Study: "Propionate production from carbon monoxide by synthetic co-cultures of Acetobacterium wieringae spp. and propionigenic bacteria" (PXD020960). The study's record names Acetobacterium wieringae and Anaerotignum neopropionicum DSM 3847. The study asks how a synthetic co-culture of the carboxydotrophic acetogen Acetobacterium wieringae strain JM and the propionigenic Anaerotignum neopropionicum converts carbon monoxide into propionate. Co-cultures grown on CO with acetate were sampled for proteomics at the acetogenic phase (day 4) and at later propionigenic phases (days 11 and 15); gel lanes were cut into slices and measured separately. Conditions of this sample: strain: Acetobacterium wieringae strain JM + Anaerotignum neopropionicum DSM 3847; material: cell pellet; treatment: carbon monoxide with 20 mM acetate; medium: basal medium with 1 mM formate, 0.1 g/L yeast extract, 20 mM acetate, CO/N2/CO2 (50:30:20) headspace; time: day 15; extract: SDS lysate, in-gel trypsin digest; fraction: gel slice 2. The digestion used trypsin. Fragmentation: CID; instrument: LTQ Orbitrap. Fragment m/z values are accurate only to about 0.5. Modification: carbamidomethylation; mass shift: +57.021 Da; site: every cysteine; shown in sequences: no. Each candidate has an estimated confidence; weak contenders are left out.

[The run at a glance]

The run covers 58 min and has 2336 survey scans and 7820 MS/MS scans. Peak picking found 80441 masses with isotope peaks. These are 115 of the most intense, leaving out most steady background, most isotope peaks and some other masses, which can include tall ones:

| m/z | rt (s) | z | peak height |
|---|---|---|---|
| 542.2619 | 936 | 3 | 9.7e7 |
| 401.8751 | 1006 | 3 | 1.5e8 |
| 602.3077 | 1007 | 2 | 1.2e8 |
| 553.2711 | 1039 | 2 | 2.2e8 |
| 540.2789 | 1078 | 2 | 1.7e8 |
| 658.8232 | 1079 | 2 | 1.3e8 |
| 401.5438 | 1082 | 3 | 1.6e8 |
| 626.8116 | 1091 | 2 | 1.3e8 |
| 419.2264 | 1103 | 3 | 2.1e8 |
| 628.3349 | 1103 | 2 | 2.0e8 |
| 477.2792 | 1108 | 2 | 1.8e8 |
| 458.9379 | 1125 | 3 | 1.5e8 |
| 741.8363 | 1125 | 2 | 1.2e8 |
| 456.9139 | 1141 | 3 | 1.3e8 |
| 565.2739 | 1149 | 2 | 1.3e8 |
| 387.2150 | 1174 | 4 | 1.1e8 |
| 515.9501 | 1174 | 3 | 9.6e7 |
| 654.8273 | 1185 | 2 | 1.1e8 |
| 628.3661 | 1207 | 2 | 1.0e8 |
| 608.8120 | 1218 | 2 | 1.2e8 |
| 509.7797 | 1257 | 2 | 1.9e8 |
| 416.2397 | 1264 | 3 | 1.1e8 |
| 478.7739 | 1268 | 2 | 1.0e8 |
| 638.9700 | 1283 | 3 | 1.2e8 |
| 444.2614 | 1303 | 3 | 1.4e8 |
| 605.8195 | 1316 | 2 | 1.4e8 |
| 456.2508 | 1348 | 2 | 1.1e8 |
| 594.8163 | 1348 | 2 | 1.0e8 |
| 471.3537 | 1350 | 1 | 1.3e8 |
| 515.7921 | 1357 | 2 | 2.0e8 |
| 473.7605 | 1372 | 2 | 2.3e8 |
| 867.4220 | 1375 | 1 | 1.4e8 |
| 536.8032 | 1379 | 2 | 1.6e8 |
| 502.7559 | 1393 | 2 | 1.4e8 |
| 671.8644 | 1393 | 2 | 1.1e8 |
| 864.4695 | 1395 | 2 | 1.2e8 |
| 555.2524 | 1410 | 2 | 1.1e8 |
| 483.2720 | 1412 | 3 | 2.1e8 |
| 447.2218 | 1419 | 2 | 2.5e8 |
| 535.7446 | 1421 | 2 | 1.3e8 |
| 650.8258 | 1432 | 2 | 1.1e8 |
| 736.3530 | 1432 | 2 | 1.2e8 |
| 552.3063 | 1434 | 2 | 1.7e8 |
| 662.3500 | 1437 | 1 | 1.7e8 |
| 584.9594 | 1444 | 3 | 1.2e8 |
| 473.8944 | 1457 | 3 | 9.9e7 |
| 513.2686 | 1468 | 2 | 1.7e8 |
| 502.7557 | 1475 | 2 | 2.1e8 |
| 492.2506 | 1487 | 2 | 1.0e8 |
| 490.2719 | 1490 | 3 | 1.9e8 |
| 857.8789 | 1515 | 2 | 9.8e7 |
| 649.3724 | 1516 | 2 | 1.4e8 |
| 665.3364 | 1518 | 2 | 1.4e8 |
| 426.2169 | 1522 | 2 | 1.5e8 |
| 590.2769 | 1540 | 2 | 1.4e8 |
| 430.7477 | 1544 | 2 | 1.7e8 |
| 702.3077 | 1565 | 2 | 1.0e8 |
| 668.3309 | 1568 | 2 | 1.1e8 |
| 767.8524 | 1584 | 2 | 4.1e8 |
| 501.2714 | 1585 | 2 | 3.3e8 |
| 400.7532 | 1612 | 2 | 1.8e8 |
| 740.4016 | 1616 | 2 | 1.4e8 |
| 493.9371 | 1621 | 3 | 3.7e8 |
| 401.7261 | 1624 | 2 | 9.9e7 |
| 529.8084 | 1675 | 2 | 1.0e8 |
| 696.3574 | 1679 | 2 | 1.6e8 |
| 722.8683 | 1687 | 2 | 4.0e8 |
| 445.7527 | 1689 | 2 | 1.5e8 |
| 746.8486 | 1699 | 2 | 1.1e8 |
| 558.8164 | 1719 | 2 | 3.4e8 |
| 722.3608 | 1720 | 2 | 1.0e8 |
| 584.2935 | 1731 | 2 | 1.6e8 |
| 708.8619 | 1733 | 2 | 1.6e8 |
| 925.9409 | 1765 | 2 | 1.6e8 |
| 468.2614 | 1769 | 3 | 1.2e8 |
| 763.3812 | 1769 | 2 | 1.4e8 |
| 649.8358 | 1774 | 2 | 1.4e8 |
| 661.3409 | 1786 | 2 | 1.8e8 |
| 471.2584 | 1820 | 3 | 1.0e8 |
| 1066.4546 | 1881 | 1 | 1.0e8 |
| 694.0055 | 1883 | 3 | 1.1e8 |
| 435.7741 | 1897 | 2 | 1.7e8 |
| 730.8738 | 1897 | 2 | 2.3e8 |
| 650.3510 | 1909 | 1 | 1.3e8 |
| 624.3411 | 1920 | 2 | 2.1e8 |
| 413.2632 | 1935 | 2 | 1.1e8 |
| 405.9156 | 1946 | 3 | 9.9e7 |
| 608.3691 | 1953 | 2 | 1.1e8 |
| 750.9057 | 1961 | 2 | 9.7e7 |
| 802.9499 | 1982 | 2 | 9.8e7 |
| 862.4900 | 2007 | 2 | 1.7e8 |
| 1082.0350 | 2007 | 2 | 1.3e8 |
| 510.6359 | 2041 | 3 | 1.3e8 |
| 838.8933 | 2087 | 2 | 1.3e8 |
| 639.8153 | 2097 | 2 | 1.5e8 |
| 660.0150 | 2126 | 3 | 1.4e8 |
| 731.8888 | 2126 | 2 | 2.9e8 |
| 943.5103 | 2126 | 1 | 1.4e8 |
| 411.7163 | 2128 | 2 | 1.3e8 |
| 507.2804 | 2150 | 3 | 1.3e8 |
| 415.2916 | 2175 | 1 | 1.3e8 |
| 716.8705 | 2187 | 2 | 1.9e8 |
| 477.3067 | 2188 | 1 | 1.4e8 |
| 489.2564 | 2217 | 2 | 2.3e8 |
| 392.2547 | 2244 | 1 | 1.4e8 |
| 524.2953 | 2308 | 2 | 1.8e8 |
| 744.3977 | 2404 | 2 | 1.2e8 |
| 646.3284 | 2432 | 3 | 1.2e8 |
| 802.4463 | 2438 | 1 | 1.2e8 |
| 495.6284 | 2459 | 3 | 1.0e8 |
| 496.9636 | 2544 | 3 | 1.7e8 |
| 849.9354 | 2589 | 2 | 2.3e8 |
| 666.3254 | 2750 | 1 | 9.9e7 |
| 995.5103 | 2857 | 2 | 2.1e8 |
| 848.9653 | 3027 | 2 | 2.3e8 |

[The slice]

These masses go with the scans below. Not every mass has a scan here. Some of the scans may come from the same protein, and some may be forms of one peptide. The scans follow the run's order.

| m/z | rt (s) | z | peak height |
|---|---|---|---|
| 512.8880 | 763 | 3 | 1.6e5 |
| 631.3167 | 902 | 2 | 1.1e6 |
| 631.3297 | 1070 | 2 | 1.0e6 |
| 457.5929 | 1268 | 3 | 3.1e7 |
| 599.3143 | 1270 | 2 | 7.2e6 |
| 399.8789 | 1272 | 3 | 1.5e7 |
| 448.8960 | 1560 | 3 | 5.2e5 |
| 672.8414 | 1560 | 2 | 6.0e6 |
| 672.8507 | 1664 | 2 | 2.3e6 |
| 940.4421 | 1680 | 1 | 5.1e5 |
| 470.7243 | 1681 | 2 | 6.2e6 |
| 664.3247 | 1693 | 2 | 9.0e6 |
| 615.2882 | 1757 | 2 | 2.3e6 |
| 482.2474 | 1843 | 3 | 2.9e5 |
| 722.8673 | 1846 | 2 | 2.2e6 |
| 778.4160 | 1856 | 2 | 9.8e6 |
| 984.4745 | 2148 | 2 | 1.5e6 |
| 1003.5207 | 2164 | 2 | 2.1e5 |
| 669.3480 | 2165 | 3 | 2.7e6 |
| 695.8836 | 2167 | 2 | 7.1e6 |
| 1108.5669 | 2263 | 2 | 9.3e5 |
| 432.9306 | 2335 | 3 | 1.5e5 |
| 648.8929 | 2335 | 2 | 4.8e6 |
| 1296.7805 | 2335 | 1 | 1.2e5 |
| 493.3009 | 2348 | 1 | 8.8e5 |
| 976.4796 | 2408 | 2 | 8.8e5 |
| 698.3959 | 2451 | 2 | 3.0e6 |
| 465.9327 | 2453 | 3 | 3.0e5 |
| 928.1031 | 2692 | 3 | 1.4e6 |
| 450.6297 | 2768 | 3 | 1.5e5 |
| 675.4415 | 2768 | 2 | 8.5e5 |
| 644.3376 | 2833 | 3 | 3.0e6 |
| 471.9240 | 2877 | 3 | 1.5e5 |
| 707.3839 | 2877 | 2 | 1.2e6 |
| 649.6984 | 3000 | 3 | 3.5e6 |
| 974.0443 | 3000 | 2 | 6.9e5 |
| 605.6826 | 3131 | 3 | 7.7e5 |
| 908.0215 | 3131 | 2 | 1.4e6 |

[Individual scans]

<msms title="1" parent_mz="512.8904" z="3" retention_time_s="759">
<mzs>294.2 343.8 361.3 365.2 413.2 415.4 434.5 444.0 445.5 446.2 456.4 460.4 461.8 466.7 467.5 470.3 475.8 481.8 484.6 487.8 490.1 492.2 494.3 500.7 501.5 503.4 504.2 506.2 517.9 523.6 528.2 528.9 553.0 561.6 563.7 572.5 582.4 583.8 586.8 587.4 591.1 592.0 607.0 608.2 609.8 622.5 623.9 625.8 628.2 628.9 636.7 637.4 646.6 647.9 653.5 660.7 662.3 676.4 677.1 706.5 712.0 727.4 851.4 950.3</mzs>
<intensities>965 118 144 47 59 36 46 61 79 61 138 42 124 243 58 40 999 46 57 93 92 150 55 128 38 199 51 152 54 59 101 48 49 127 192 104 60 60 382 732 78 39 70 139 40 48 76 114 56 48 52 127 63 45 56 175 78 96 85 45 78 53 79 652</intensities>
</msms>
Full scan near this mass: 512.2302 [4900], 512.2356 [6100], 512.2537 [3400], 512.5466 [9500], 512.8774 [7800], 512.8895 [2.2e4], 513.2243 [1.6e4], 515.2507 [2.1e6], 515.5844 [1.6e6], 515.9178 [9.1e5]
Candidates:
1. SKM(ox)DEDEVPEEGR | 98%
Protein: Capsid protein (CLNEO_07230, A0A136WGA8, Anaerotignum neopropionicum)
Matched peaks: 475.8 b8^2, 294.2 y5^2, 587.4 y5 or y10^2, 950.3 b8, 466.7 b8-H2O^2, 361.3 y3, 343.8 y6^2, 490.1 y4

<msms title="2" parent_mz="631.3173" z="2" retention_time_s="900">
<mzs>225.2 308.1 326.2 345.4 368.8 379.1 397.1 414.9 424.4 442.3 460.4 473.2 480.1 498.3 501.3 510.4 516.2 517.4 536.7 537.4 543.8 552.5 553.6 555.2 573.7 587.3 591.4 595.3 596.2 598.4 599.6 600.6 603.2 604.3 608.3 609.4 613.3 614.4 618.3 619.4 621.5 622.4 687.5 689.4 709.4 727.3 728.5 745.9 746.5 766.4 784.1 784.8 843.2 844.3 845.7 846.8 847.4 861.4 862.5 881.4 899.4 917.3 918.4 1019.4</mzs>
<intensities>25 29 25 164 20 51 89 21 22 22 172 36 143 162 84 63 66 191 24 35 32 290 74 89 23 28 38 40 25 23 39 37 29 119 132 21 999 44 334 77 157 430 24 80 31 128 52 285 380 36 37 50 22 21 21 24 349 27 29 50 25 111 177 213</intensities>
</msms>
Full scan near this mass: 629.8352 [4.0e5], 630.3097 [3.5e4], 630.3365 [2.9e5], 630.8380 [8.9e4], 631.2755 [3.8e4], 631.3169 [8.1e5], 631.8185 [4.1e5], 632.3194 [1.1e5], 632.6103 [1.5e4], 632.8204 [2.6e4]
Candidates:
1. ELTATGATGDPTK | 99%
Protein: Creatininase family protein (crnA, A0A1F2PLG9, Acetobacterium wieringae)
Matched peaks: 622.4 precursor-H2O^2, 746.5 y8, 847.4 y9, 618.3 y6, 1019.4 y11, 517.4 y5, 918.4 y10, 460.4 y4, 345.4 y3 or y7^2, 498.3 b5-H2O, 727.3 b8-H2O, 917.3 b10, 397.1 b4-H2O, 555.2 b6-H2O, 501.3 y11-H2O^2, 689.4 y7, 619.4 y6 iso1, 516.2 b5, 326.2 b3-H2O, 899.4 b10-H2O, 225.2 b2-H2O, 442.3 y4-H2O

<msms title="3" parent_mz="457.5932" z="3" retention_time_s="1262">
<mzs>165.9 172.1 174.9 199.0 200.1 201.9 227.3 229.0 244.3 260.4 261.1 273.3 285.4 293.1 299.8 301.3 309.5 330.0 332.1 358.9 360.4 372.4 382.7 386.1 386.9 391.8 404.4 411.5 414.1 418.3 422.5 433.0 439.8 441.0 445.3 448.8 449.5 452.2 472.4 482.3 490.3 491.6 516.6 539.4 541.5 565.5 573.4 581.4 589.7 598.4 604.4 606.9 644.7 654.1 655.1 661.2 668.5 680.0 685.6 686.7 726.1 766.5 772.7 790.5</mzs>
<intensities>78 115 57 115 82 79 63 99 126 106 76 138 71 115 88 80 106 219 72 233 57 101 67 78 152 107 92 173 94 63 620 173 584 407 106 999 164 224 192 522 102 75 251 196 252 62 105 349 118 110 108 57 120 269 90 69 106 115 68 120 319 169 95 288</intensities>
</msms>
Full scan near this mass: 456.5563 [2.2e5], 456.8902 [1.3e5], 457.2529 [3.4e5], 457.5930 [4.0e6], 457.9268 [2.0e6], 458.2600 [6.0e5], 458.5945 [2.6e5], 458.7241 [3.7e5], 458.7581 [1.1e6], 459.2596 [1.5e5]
Candidates: no confident match

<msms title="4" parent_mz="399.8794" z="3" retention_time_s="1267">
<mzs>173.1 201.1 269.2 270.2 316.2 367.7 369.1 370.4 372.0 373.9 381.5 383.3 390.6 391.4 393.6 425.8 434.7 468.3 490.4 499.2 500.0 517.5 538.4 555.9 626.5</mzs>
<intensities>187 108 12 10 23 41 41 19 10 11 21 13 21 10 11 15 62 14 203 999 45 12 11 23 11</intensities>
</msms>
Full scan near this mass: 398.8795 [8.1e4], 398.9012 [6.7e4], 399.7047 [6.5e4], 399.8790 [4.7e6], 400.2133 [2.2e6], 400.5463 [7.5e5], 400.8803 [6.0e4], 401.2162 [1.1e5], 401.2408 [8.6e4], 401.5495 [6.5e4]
Candidates:
1. SLEEISAVGHR | 99%
Protein: Acetate kinase (ackA, A0A5D0WVR3, Acetobacterium wieringae)
Matched peaks: 499.2 y9^2, 490.4 y9-H2O^2, 173.1 a2, 201.1 b2, 369.1 y3, 555.9 y10^2

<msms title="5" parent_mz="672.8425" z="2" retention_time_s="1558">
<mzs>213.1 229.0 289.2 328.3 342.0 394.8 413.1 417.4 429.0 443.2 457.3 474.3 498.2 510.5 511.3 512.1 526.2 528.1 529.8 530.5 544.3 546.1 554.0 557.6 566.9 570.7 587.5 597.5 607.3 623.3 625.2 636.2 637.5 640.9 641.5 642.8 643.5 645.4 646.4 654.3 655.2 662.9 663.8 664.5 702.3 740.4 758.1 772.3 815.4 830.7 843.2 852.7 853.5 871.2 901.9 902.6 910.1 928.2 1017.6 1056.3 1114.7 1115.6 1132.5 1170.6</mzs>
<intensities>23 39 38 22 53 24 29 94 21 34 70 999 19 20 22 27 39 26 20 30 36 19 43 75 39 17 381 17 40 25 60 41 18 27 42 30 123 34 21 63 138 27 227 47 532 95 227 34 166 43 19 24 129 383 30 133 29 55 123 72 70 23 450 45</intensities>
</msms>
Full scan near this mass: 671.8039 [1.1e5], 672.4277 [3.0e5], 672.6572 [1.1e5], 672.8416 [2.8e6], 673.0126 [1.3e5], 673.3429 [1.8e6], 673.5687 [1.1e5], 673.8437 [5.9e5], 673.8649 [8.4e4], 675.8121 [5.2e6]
Candidates:
1. LVDDSLDIGQNR | 99%
Protein: ABC transporter substrate-binding protein (FXB42_09930, A0A5D0WKR7, Acetobacterium wieringae)
Matched peaks: 474.3 y4, 702.3 y6, 1132.5 y10, 871.2 b8, 587.5 y5, 758.1 b7, 663.8 precursor-H2O^2, 815.4 y7, 902.6 y8, 853.5 b8-H2O, 643.5 b6, 1017.6 y9, 740.4 b7-H2O, 417.4 y3, 1056.3 b10, 457.3 y4-NH3, 625.2 b6-H2O, 1170.6 b11, 566.9 y10^2, 289.2 y2, 443.2 b4, 512.1 b5-H2O, 213.1 b2, 328.3 b3

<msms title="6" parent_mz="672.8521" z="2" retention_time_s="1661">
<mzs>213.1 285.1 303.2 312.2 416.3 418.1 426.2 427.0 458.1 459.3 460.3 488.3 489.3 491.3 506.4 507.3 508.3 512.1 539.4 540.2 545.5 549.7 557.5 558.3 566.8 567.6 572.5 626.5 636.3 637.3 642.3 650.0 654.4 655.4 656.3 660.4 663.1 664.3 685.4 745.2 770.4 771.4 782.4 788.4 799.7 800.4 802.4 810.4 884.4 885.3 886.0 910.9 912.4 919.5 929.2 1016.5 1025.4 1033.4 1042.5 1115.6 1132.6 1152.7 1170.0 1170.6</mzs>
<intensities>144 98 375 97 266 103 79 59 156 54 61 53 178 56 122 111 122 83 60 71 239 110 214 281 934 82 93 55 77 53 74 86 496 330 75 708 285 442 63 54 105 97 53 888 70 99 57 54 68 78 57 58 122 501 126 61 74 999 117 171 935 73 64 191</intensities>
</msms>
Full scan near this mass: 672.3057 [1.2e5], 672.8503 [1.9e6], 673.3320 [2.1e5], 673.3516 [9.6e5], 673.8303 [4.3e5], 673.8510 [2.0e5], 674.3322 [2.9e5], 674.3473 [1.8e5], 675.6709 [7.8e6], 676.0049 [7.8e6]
Candidates:
1. VIVNMQDELQR | 99%
Protein: Chaperone protein DnaK (FXB42_08935, A0A5D0WNT7, Acetobacterium wieringae)
Matched peaks: 1033.4 y8, 1132.6 y9, 566.8 y9^2, 788.4 y6, 660.4 y5, 919.5 y7, 664.3 precursor-H2O^2, 303.2 y2, 416.3 y3, 545.5 y4, 557.5 b5, 1170.6 b10, 1115.6 y9-NH3, 213.1 b2, 912.4 b8-NH3, 1042.5 b9, 770.4 y6-H2O, 800.4 b7, 285.1 y2-H2O, 312.2 b3, 426.2 b4, 642.3 y5-H2O, 1025.4 b9-NH3, 1152.7 b10-H2O, 540.2 b5-NH3, 685.4 b6, 1016.5 y8-NH3, 460.3 y7^2, 539.4 b5-H2O, 782.4 b7-H2O

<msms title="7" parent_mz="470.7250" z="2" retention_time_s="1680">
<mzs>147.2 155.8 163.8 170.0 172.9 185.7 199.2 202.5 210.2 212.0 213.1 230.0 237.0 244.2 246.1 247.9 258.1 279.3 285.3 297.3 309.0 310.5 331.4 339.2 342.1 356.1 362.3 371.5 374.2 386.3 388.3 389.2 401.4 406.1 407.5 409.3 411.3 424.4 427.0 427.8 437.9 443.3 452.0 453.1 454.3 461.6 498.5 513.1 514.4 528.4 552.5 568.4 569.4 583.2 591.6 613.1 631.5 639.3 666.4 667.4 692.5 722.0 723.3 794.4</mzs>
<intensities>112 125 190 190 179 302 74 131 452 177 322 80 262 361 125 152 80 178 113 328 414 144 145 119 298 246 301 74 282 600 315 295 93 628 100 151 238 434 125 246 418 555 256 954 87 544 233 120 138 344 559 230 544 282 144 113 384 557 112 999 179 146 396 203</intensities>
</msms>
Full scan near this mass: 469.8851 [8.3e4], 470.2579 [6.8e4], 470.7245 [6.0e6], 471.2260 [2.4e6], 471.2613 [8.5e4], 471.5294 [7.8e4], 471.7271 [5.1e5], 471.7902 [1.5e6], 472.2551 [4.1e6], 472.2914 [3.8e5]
Candidates:
1. SWDEIYK | 90%
Protein: ABC transporter substrate-binding protein (FXB42_09930, A0A5D0WKR7, Acetobacterium wieringae)
Matched peaks: 667.4 y5, 552.5 y4, 461.6 precursor-H2O^2, 631.5 b5, 794.4 b6, 310.5 y2, 246.1 a2, 147.2 y1, 371.5 b3-H2O

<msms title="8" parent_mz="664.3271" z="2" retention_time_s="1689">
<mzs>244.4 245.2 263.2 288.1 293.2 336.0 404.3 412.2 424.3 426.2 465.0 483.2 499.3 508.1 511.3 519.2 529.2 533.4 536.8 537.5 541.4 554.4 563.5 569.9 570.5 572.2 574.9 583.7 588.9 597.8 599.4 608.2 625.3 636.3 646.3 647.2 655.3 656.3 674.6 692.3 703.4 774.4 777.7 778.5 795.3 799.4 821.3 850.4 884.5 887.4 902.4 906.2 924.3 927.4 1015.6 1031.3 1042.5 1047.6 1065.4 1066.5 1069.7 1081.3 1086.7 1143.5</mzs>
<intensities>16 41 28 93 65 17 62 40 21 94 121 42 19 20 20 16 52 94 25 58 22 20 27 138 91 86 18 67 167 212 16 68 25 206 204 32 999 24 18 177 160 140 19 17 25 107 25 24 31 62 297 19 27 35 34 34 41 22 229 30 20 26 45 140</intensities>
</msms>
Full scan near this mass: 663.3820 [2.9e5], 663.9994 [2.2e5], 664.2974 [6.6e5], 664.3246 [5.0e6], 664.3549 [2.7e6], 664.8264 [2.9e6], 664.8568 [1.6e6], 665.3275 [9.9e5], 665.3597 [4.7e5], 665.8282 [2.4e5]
Candidates:
1. ALTDKYPIYED | 99%
Protein: Serine hydroxymethyltransferase (glyA, A0A136WFK1, Anaerotignum neopropionicum)
Matched peaks: 655.3 precursor-H2O^2, 902.4 b8, 1065.4 b9, 597.8 b10^2, 636.3 y5, 692.3 b6, 1143.5 y9, 799.4 y6, 426.2 y3, 533.4 b9^2, 572.2 y9^2, 529.2 b5, 1042.5 y8, 245.2 y2-H2O, 927.4 y7, 884.5 b8-H2O, 1066.5 b9 iso1, 263.2 y2, 1047.6 b9-H2O, 511.3 b5-H2O

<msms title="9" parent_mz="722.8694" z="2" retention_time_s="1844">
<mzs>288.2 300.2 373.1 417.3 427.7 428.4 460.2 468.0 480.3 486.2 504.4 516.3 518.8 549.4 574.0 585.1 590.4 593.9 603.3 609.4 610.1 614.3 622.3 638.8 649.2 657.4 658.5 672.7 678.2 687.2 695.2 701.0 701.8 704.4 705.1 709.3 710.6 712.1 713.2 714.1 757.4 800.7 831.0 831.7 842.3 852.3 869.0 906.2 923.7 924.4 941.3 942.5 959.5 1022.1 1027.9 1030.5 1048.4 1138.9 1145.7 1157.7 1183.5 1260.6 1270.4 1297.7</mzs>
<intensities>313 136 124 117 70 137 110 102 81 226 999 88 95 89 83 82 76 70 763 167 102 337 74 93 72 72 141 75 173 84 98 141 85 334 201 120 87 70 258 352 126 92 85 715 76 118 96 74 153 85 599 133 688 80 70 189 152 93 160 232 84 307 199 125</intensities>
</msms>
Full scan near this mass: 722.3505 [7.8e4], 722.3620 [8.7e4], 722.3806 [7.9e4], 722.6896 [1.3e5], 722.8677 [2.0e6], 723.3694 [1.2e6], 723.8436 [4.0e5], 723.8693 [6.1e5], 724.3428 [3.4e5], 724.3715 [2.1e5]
Candidates:
1. ALDDAQLDVSEIR | 99%
Protein: Chaperone protein DnaK (FXB42_08935, A0A5D0WNT7, Acetobacterium wieringae)
Matched peaks: 504.4 y4, 603.3 y5, 831.7 y7, 959.5 y8, 941.3 b9, 714.1 precursor-H2O^2, 614.3 b6, 288.2 y2, 1260.6 y11, 1157.7 b11, 486.2 b5, 1030.5 y9, 1145.7 y10, 300.2 b3, 942.5 y8-NH3, 709.3 b7-H2O, 417.3 y3, 924.4 b9-NH3, 480.3 y8^2, 842.3 b8

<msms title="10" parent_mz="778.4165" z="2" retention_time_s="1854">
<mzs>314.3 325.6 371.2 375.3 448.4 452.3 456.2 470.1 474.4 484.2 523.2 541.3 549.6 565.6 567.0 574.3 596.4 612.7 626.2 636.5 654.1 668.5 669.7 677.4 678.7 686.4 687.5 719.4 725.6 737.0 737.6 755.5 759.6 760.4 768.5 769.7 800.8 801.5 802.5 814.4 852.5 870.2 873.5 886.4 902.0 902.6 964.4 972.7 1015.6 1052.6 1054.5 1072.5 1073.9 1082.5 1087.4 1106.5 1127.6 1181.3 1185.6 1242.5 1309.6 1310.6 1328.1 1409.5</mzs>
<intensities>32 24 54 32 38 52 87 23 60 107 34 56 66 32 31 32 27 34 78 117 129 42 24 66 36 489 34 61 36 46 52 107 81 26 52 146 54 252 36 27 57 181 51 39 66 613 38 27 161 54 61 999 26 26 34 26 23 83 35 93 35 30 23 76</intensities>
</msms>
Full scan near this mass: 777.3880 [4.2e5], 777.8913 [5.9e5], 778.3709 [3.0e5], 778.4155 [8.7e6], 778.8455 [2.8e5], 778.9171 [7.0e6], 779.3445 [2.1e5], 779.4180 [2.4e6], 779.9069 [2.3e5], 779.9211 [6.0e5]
Candidates:
1. IAEGIGLTDPDVEVK | 99%
Protein: Anaerobic nitric oxide reductase flavorubredoxin (norV, A0A1F2PKM5, Acetobacterium wieringae)
Matched peaks: 1072.5 y10, 902.6 y8, 686.4 y6, 801.5 y7, 870.2 b9, 1015.6 y9, 769.7 precursor-H2O^2, 654.1 b7, 636.5 b7-H2O, 755.5 b8, 484.2 b5, 1242.5 y12, 456.2 a5 or y4-H2O, 1181.3 b12, 474.4 y4, 852.5 b9-H2O, 541.3 b6, 371.2 b4, 802.5 y7 iso1, 1185.6 y11, 687.5 y6 iso1, 523.2 b6-H2O, 375.3 y3, 314.3 b3, 1082.5 b11

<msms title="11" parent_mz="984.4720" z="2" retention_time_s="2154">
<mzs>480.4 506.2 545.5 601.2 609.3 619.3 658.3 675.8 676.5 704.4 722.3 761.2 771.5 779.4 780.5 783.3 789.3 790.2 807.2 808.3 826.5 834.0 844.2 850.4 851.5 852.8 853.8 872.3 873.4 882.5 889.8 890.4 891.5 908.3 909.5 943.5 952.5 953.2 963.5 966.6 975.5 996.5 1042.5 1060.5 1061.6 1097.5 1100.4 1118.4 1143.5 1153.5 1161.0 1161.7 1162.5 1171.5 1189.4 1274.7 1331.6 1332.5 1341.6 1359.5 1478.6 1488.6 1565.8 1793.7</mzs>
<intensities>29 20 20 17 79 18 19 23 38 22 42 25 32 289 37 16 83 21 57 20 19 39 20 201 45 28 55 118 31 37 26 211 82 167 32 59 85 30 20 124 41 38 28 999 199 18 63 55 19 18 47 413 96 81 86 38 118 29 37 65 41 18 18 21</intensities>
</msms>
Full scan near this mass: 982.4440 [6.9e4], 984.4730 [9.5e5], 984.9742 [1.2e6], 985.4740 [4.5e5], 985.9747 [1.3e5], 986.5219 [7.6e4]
Candidates:
1. SVDTSM(ox)GLTPLAGLEM(ox)GTR | 99%
Protein: Acetate kinase (ackA, A0A5D0WVR3, Acetobacterium wieringae)
Matched peaks: 1060.5 y10, 1161.7 y11, 779.4 y7, 890.4 b9-H2O, 850.4 y8, 1061.6 y10 iso1, 908.3 b9, 1331.6 y13, 1162.5 y11 iso1, 1189.4 b12, 789.3 b8-H2O, 891.5 b9-H2O iso1, 1171.5 b12-H2O, 1359.5 b14, 1100.4 b11-H2O, 807.2 b8, 1118.4 b11, 851.5 y8 iso1, 722.3 y6, 975.5 precursor-H2O^2, 1478.6 y14, 834.0 y16^2, 1274.7 y12, 1341.6 b14-H2O, 780.5 y7 iso1, 909.5 b9 iso1, 1332.5 y13 iso1, 480.4 y4, 1042.5 y10-H2O, 761.2 y7-H2O, 704.4 y6-H2O, 1793.7 b18, 790.2 b8-H2O iso1, 963.5 y9, 808.3 b8 iso1, 1143.5 y11-H2O, 1488.6 b15

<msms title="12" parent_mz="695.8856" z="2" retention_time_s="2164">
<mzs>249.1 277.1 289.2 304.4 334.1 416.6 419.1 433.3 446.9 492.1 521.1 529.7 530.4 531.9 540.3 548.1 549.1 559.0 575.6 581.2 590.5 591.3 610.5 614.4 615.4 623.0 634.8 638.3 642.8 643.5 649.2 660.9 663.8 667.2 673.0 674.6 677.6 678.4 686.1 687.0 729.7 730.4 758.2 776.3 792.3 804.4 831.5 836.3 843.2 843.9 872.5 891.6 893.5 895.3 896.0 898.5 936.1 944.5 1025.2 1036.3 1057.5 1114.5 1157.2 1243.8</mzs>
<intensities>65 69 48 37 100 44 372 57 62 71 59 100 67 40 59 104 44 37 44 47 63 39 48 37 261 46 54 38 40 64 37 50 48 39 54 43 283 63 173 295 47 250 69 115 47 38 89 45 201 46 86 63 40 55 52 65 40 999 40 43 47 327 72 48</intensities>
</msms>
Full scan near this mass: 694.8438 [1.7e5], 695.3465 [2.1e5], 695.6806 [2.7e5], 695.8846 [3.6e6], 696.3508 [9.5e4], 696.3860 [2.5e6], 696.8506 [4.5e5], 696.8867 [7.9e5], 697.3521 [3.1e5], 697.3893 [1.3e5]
Candidates:
1. YLGITIDPVANSK | 99%
Protein: Acetate kinase (ackA, A0A5D0WVR3, Acetobacterium wieringae)
Matched peaks: 944.5 y9, 419.1 y4, 1114.5 y11, 687.0 precursor-H2O^2, 615.4 y6, 730.4 y7, 843.2 y8, 776.3 b7, 548.1 b5, 334.1 b3, 529.7 y10^2, 277.1 b2, 758.2 b7-H2O, 249.1 a2, 1057.5 y10, 549.1 b5 iso1

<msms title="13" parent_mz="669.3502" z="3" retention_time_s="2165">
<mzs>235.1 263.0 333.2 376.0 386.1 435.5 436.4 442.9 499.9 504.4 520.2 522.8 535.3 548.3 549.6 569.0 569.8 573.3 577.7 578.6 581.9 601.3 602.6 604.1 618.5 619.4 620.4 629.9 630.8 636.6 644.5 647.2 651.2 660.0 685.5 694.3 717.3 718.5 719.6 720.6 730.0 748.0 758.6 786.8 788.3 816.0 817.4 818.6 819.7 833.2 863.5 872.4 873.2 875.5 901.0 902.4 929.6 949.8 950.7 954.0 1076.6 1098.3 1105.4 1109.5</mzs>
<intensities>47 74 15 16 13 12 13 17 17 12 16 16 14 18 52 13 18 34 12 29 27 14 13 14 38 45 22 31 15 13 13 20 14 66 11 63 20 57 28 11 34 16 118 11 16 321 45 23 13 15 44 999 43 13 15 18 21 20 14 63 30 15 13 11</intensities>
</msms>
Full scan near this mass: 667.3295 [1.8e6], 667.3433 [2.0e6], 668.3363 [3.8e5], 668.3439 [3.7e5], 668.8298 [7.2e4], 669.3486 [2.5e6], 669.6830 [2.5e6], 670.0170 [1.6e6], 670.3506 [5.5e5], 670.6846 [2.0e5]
Candidates:
1. VYLDGAELTCLPEKELR | 99%
Protein: Methionine import ATP-binding protein MetN (metN_1, A0A136WHD5, Anaerotignum neopropionicum)
Matched peaks: 872.4 y15^2, 816.0 y14^2, 758.6 y13^2, 263.0 b2, 694.3 y11^2, 954.0 y16^2, 235.1 a2, 619.4 b6, 863.5 y15-H2O^2, 618.5 b11^2, 573.3 y9^2, 730.0 y12^2, 629.9 y10^2, 620.4 b6 iso1

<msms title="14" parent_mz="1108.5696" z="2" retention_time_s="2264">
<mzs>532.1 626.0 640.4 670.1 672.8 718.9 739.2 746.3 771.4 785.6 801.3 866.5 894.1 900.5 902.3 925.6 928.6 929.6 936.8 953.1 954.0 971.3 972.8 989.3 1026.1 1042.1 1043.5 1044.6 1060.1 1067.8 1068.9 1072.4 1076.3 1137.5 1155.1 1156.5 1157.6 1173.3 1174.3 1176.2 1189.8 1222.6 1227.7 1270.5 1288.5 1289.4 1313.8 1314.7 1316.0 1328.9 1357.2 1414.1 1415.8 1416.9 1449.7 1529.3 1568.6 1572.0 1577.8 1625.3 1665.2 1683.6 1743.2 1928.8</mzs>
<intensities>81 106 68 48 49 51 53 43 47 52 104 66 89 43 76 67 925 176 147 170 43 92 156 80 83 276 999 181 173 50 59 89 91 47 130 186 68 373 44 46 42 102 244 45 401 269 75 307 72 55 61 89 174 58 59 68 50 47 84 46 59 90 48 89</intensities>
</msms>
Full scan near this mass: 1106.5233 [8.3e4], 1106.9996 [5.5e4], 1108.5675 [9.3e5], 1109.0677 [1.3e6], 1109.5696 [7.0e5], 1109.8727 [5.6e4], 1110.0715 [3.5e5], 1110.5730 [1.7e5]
Candidates:
1. VLLCDEATSALDPNTTAGVLR | 90%
Protein: Methionine import ATP-binding protein MetN (metN_1, A0A136WHD5, Anaerotignum neopropionicum)
Matched peaks: 1043.5 y10, 928.6 y9, 1288.5 b12, 1173.3 b11, 1314.7 y13, 1289.4 b12 iso1, 1227.7 y12, 1156.5 y11, 1044.6 y10 iso1, 929.6 y9 iso1, 1415.8 y14, 801.3 b7, 971.3 b9-H2O, 1683.6 b16-H2O, 1928.8 b19, 989.3 b9, 902.3 b8, 1157.6 y11 iso1, 1416.9 y14 iso1, 1270.5 b12-H2O, 1174.3 b11 iso1

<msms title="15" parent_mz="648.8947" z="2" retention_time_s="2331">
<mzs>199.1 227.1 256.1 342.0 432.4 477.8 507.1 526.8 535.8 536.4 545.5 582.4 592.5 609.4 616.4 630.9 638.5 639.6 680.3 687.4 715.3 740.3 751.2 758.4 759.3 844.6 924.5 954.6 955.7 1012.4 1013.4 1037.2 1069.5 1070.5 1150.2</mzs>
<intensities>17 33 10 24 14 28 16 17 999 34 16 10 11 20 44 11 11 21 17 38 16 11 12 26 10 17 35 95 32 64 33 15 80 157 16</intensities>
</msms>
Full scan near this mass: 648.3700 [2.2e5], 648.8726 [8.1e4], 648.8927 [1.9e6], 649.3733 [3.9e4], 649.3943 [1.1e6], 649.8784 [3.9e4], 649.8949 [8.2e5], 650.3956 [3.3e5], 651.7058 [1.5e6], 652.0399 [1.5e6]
Candidates:
1. LLPEEASAIILK | 99%
Protein: Chaperone protein DnaK (FXB42_08935, A0A5D0WNT7, Acetobacterium wieringae)
Matched peaks: 535.8 y10^2, 1070.5 y10, 924.5 b9, 227.1 b2, 740.3 b7

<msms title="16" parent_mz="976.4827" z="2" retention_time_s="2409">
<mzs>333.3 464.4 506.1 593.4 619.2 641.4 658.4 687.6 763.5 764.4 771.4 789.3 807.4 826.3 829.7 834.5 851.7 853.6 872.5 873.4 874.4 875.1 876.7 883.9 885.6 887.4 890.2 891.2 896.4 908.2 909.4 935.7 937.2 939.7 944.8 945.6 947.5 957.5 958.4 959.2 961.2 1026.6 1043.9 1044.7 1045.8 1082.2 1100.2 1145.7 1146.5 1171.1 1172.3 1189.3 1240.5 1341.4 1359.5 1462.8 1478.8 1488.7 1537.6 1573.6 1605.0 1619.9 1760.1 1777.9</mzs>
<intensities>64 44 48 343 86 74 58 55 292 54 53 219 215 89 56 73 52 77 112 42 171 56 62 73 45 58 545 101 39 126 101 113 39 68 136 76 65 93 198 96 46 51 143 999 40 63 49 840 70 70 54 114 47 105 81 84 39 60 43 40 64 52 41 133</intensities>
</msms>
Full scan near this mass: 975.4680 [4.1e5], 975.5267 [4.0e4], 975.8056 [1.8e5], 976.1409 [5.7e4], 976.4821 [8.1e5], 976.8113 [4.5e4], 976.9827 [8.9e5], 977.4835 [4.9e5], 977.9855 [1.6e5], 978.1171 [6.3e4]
Compared with scan 11, the neutral mass is about 15.98 Da lighter. Recurring here: scan 11's b8, b9, b14 and b15. Moved by the same mass: scan 11's b18 to 1777.9, y4 to 464.4, y7 to 763.5, y8 to 834.5, y9 to 947.5.
Candidates:
1. SVDTSM(ox)GLTPLAGLEMGTR | 99%
Protein: Acetate kinase (ackA, A0A5D0WVR3, Acetobacterium wieringae)
Matched peaks: 1044.7 y10, 1145.7 y11, 593.4 y5, 763.5 y7, 789.3 b8-H2O, 807.4 b8, 874.4 y17-H2O^2, 1777.9 b18, 908.2 b9, 826.3 y16^2, 619.2 b6-H2O, 1462.8 y14, 1359.5 b14, 834.5 y8, 1146.5 y11 iso1, 947.5 y9, 333.3 y3, 1488.7 b15, 658.4 y13^2, 764.4 y7 iso1, 1619.9 b16, 1026.6 y10-H2O, 464.4 y4, 1045.8 y10 iso1

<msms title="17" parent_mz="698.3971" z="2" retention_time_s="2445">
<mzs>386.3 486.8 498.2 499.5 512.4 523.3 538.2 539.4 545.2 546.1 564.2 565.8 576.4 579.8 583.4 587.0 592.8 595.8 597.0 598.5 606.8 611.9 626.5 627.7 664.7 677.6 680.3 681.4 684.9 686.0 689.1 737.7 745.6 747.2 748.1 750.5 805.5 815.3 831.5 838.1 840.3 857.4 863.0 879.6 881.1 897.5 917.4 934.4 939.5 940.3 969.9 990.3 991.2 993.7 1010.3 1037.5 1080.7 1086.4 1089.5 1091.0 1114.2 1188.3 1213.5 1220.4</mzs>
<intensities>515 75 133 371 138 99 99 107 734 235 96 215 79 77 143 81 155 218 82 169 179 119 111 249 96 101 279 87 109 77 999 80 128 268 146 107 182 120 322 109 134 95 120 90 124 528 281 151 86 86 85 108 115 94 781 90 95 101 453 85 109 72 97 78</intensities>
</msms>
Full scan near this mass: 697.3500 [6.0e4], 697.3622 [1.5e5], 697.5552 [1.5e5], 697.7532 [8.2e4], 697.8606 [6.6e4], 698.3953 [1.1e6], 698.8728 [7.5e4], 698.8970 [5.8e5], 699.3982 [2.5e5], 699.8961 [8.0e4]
Candidates:
1. IAELEELVIPGGR | 99%
Protein: Aldehyde dehydrogenase EutE (sucD, A0A1F2PGT7, Acetobacterium wieringae)
Matched peaks: 689.1 precursor-H2O^2, 897.5 b8, 386.3 y4, 499.5 y5, 598.5 y6, 879.6 b8-H2O

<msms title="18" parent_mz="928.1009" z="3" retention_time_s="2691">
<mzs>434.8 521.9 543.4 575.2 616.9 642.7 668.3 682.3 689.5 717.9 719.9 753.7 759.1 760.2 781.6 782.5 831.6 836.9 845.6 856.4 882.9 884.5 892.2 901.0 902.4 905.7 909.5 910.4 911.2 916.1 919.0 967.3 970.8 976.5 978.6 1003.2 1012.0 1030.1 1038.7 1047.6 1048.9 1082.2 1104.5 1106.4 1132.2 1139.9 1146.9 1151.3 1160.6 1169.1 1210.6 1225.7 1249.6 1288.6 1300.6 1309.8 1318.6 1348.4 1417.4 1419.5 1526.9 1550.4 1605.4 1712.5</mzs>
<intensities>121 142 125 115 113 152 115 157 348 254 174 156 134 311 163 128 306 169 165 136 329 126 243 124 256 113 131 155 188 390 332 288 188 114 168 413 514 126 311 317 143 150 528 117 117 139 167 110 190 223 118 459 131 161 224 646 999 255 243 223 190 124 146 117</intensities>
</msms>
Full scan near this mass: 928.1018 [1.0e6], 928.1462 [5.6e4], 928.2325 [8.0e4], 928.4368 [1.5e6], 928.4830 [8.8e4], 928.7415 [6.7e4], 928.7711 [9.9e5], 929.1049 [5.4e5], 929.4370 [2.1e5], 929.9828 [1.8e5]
Candidates:
1. NDKVDAYMNQALATTDEAAANELWK | 99%
Protein: ABC transporter substrate-binding protein (FXB42_09930, A0A5D0WKR7, Acetobacterium wieringae)
Matched peaks: 1318.6 b24^2, 1104.5 b21^2, 1012.0 b19^2, 1225.7 b23^2, 689.5 y5, 1047.6 b20^2, 760.2 y6, 831.6 y7, 967.3 b18-H2O^2, 902.4 y8, 1348.4 y12, 717.9 b13^2, 1419.5 y13, 1169.1 b22^2, 682.3 b12^2, 1106.4 y20^2, 575.2 y4, 976.5 b18^2

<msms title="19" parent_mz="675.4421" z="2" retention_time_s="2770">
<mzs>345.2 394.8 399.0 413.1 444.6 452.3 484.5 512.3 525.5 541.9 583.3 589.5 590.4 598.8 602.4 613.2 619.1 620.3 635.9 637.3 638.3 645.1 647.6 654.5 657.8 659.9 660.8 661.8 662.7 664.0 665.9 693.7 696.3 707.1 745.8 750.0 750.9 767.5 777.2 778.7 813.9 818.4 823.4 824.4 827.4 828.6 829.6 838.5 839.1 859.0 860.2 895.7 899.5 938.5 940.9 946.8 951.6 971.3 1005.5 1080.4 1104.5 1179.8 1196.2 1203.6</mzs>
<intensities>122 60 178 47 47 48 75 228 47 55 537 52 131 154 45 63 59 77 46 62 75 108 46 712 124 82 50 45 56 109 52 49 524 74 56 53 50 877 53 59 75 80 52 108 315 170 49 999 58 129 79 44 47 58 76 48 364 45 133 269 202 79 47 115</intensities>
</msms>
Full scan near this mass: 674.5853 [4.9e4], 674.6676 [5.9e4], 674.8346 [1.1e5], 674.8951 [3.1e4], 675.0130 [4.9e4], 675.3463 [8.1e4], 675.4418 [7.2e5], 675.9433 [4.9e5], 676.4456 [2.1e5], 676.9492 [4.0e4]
Candidates:
1. AVVEIAIPIVVVK | 99%
Protein: Chaperone protein DnaK (FXB42_08935, A0A5D0WNT7, Acetobacterium wieringae)
Matched peaks: 838.5 y8, 767.5 y7, 654.5 y6, 583.3 b6, 696.3 b7, 951.6 y9, 1080.4 y10, 512.3 b5, 1104.5 b11, 399.0 b4, 1005.5 b10, 590.4 y11^2, 345.2 y3, 1203.6 b12, 1179.8 y11, 637.3 y6-NH3

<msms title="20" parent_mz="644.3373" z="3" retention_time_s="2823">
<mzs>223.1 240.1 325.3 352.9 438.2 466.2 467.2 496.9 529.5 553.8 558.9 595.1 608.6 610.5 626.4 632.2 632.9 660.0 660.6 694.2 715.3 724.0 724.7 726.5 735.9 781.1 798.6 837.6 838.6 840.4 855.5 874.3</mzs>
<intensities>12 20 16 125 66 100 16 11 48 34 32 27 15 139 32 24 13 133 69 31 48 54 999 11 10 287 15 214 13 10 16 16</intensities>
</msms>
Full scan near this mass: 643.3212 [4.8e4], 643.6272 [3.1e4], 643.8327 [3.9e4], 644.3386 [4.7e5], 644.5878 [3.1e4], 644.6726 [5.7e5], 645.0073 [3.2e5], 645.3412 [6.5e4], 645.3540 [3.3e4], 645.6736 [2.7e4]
Candidates:
1. EQLIEVLDTLTDREEK | 90%
Protein: RNA polymerase sigma factor SigA (sigA, A0A136WHH3, Anaerotignum neopropionicum)
Matched peaks: 724.7 y12^2, 781.1 y13^2, 837.6 y14^2, 610.5 y10^2, 660.0 y11^2, 466.2 b4-H2O, 715.3 y12-H2O^2, 553.8 y9^2, 558.9 y14^3, 240.1 b2-H2O, 467.2 b4-H2O iso1

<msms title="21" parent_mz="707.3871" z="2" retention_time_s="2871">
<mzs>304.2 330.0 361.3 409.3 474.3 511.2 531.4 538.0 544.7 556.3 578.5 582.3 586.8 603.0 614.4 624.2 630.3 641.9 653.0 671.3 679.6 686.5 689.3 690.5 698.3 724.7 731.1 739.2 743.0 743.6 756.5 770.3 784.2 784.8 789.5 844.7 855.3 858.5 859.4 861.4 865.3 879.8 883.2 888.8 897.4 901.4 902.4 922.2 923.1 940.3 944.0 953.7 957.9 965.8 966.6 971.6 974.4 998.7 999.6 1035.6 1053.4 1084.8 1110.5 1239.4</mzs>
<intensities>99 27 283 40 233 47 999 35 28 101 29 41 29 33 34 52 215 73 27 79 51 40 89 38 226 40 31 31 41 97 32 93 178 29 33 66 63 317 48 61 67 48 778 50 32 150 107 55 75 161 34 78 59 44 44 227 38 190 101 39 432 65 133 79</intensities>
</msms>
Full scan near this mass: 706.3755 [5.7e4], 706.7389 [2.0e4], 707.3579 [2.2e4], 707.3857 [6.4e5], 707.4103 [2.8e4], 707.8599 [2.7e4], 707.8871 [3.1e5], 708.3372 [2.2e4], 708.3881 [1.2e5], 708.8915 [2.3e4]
Candidates:
1. AEELLDLVGLGER | 99%
Protein: Methionine import ATP-binding protein MetN (metN_1, A0A136WHD5, Anaerotignum neopropionicum)
Matched peaks: 531.4 y5, 883.2 b8, 1053.4 b10, 858.5 y8, 361.3 y3, 474.3 y4, 971.6 y9, 698.3 precursor-H2O^2, 630.3 y6, 784.2 b7, 940.3 b9, 1110.5 b11, 556.3 b5, 304.2 y2, 743.6 y7, 671.3 b6, 865.3 b8-H2O, 859.4 y8 iso1, 1035.6 b10-H2O, 330.0 b3

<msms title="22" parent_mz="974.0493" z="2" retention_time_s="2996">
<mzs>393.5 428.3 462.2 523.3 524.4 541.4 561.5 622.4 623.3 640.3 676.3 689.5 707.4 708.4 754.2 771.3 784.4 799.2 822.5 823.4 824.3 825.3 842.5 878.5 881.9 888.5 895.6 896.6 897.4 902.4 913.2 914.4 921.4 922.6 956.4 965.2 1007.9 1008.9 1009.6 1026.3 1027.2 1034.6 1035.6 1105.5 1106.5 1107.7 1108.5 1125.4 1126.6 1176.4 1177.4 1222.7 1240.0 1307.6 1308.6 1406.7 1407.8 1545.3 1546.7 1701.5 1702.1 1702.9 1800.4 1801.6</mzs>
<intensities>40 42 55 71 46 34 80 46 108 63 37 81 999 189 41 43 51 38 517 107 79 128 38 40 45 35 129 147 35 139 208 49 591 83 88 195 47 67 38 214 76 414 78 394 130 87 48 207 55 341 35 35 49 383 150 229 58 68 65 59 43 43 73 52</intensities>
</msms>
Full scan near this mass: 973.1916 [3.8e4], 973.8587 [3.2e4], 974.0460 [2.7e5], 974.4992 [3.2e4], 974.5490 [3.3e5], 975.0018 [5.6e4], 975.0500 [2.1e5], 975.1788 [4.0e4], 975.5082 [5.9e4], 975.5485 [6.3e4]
Candidates:
1. EALNLVMAALVDPAHGVVK | 90%
Protein: Acetate kinase (ackA, A0A5D0WVR3, Acetobacterium wieringae)
Matched peaks: 707.4 y7, 921.4 y9, 822.5 y8, 1034.6 y10, 1105.5 y11, 1307.6 y13, 1176.4 y12, 1406.7 y14, 1026.3 b10, 913.2 b9, 1125.4 b11, 965.2 precursor-H2O^2, 708.4 y7 iso1, 1308.6 y13 iso1, 1106.5 y11 iso1, 825.3 b8-NH3, 623.3 b6-NH3, 823.4 y8 iso1, 922.6 y9 iso1, 689.5 y7-H2O, 1035.6 y10 iso1, 1027.2 b10 iso1, 523.3 b5-H2O, 640.3 b6, 1407.8 y14 iso1, 1126.6 b11 iso1, 622.4 b6-H2O, 771.3 b7, 428.3 b4, 754.2 b7-NH3, 1009.6 b10-NH3, 1177.4 y12 iso1, 541.4 b5

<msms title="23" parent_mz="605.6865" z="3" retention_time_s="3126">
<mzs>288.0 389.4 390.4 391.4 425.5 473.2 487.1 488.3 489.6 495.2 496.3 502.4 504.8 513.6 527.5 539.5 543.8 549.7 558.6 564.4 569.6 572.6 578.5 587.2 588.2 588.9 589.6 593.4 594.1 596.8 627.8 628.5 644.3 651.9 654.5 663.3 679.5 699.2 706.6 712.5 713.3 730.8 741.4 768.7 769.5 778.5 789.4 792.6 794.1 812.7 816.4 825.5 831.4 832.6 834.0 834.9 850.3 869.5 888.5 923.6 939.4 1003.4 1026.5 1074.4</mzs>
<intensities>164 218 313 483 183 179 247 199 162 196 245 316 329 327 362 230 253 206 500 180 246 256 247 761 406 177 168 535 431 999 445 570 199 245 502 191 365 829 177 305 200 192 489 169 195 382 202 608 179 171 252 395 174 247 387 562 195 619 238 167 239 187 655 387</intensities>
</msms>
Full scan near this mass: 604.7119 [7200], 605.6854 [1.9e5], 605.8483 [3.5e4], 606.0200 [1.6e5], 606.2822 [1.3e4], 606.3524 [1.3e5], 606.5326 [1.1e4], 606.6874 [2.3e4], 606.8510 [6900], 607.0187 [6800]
Candidates:
1. QSLAISVIDM(ox)ITPIGIK | 90%
Protein: ABC transporter substrate-binding protein (FXB42_09930, A0A5D0WKR7, Acetobacterium wieringae)
Matched peaks: 628.5 y6, 834.9 b16^2, 558.6 y10^2, 741.4 y7, 1074.4 b10, 778.5 b15^2, 527.5 y5, 502.4 y9^2, 651.9 y12^2, 496.3 b5-NH3, 888.5 y8, 769.5 b15-H2O^2, 1003.4 y9

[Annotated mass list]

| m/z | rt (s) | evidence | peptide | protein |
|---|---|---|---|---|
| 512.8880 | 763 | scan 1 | SKM(ox)DEDEVPEEGR | Capsid protein (A0A136WGA8) |
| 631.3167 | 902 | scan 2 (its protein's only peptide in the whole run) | ELTATGATGDPTK | crnA (rests on one peptide) |
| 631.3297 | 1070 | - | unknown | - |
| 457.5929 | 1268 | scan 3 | unknown | - |
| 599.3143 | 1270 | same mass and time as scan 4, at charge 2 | SLEEISAVGHR | ackA |
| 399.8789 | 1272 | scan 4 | SLEEISAVGHR | ackA |
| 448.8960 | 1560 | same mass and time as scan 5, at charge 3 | LVDDSLDIGQNR | ABC transporter substrate-binding protein (A0A5D0WKR7) |
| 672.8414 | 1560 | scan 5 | LVDDSLDIGQNR | ABC transporter substrate-binding protein (A0A5D0WKR7) |
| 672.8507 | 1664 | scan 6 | VIVNMQDELQR | Chaperone protein DnaK (A0A5D0WNT7) |
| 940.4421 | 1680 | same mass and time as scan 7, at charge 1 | SWDEIYK | ABC transporter substrate-binding protein (A0A5D0WKR7) |
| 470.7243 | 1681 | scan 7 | SWDEIYK | ABC transporter substrate-binding protein (A0A5D0WKR7) |
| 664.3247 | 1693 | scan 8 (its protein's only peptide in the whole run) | ALTDKYPIYED | glyA (rests on one peptide) |
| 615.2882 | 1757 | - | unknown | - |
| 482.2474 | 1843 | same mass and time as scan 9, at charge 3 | ALDDAQLDVSEIR | Chaperone protein DnaK (A0A5D0WNT7) |
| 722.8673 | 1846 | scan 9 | ALDDAQLDVSEIR | Chaperone protein DnaK (A0A5D0WNT7) |
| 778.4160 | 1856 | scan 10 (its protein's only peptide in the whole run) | IAEGIGLTDPDVEVK | norV (rests on one peptide) |
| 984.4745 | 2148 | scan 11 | SVDTSM(ox)GLTPLAGLEM(ox)GTR | ackA |
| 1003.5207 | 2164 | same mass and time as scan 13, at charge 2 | VYLDGAELTCLPEKELR | Methionine import ATP-binding protein MetN (A0A136WHD5) |
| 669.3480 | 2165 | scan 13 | VYLDGAELTCLPEKELR | Methionine import ATP-binding protein MetN (A0A136WHD5) |
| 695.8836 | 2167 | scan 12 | YLGITIDPVANSK | ackA |
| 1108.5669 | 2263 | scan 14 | VLLCDEATSALDPNTTAGVLR | Methionine import ATP-binding protein MetN (A0A136WHD5) |
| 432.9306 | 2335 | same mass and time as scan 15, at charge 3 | LLPEEASAIILK | Chaperone protein DnaK (A0A5D0WNT7) |
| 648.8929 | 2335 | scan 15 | LLPEEASAIILK | Chaperone protein DnaK (A0A5D0WNT7) |
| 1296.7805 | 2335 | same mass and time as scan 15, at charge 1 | LLPEEASAIILK | Chaperone protein DnaK (A0A5D0WNT7) |
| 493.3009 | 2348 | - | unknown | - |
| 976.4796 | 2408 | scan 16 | SVDTSM(ox)GLTPLAGLEMGTR | ackA |
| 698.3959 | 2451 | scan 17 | IAELEELVIPGGR | sucD |
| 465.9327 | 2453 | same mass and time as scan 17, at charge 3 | IAELEELVIPGGR | sucD |
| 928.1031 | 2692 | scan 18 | NDKVDAYMNQALATTDEAAANELWK | ABC transporter substrate-binding protein (A0A5D0WKR7) |
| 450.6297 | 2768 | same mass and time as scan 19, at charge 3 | AVVEIAIPIVVVK | Chaperone protein DnaK (A0A5D0WNT7) |
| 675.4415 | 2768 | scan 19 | AVVEIAIPIVVVK | Chaperone protein DnaK (A0A5D0WNT7) |
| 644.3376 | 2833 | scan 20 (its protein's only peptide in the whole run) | EQLIEVLDTLTDREEK | sigA (rests on one peptide) |
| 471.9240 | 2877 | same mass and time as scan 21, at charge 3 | AEELLDLVGLGER | Methionine import ATP-binding protein MetN (A0A136WHD5) |
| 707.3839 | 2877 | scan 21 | AEELLDLVGLGER | Methionine import ATP-binding protein MetN (A0A136WHD5) |
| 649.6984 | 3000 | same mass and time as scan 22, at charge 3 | EALNLVMAALVDPAHGVVK | ackA |
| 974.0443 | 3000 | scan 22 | EALNLVMAALVDPAHGVVK | ackA |
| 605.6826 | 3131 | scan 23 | QSLAISVIDM(ox)ITPIGIK | ABC transporter substrate-binding protein (A0A5D0WKR7) |
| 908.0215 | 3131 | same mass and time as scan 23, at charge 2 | QSLAISVIDM(ox)ITPIGIK | ABC transporter substrate-binding protein (A0A5D0WKR7) |

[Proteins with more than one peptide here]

- Scans 4, 11, 12, 16 and 22: 4 peptides of Acetate kinase (ackA, A0A5D0WVR3, Acetobacterium wieringae). These scans cover residues 62-91, 223-241 and 348-360 of its 396 residues.
- Scans 5, 7, 18 and 23: 4 peptides of ABC transporter substrate-binding protein (FXB42_09930, A0A5D0WKR7, Acetobacterium wieringae). These scans cover residues 379-395, 402-408, 448-472 and 501-512 of its 532 residues.
- Scans 6, 9, 15 and 19: 4 peptides of Chaperone protein DnaK (FXB42_08935, A0A5D0WNT7, Acetobacterium wieringae). These scans cover residues 94-105, 257-269, 303-315 and 488-498 of its 611 residues.
- Scans 13, 14 and 21: 3 peptides of Methionine import ATP-binding protein MetN (metN_1, A0A136WHD5, Anaerotignum neopropionicum). These scans cover residues 83-99, 142-154 and 182-202 of its 354 residues.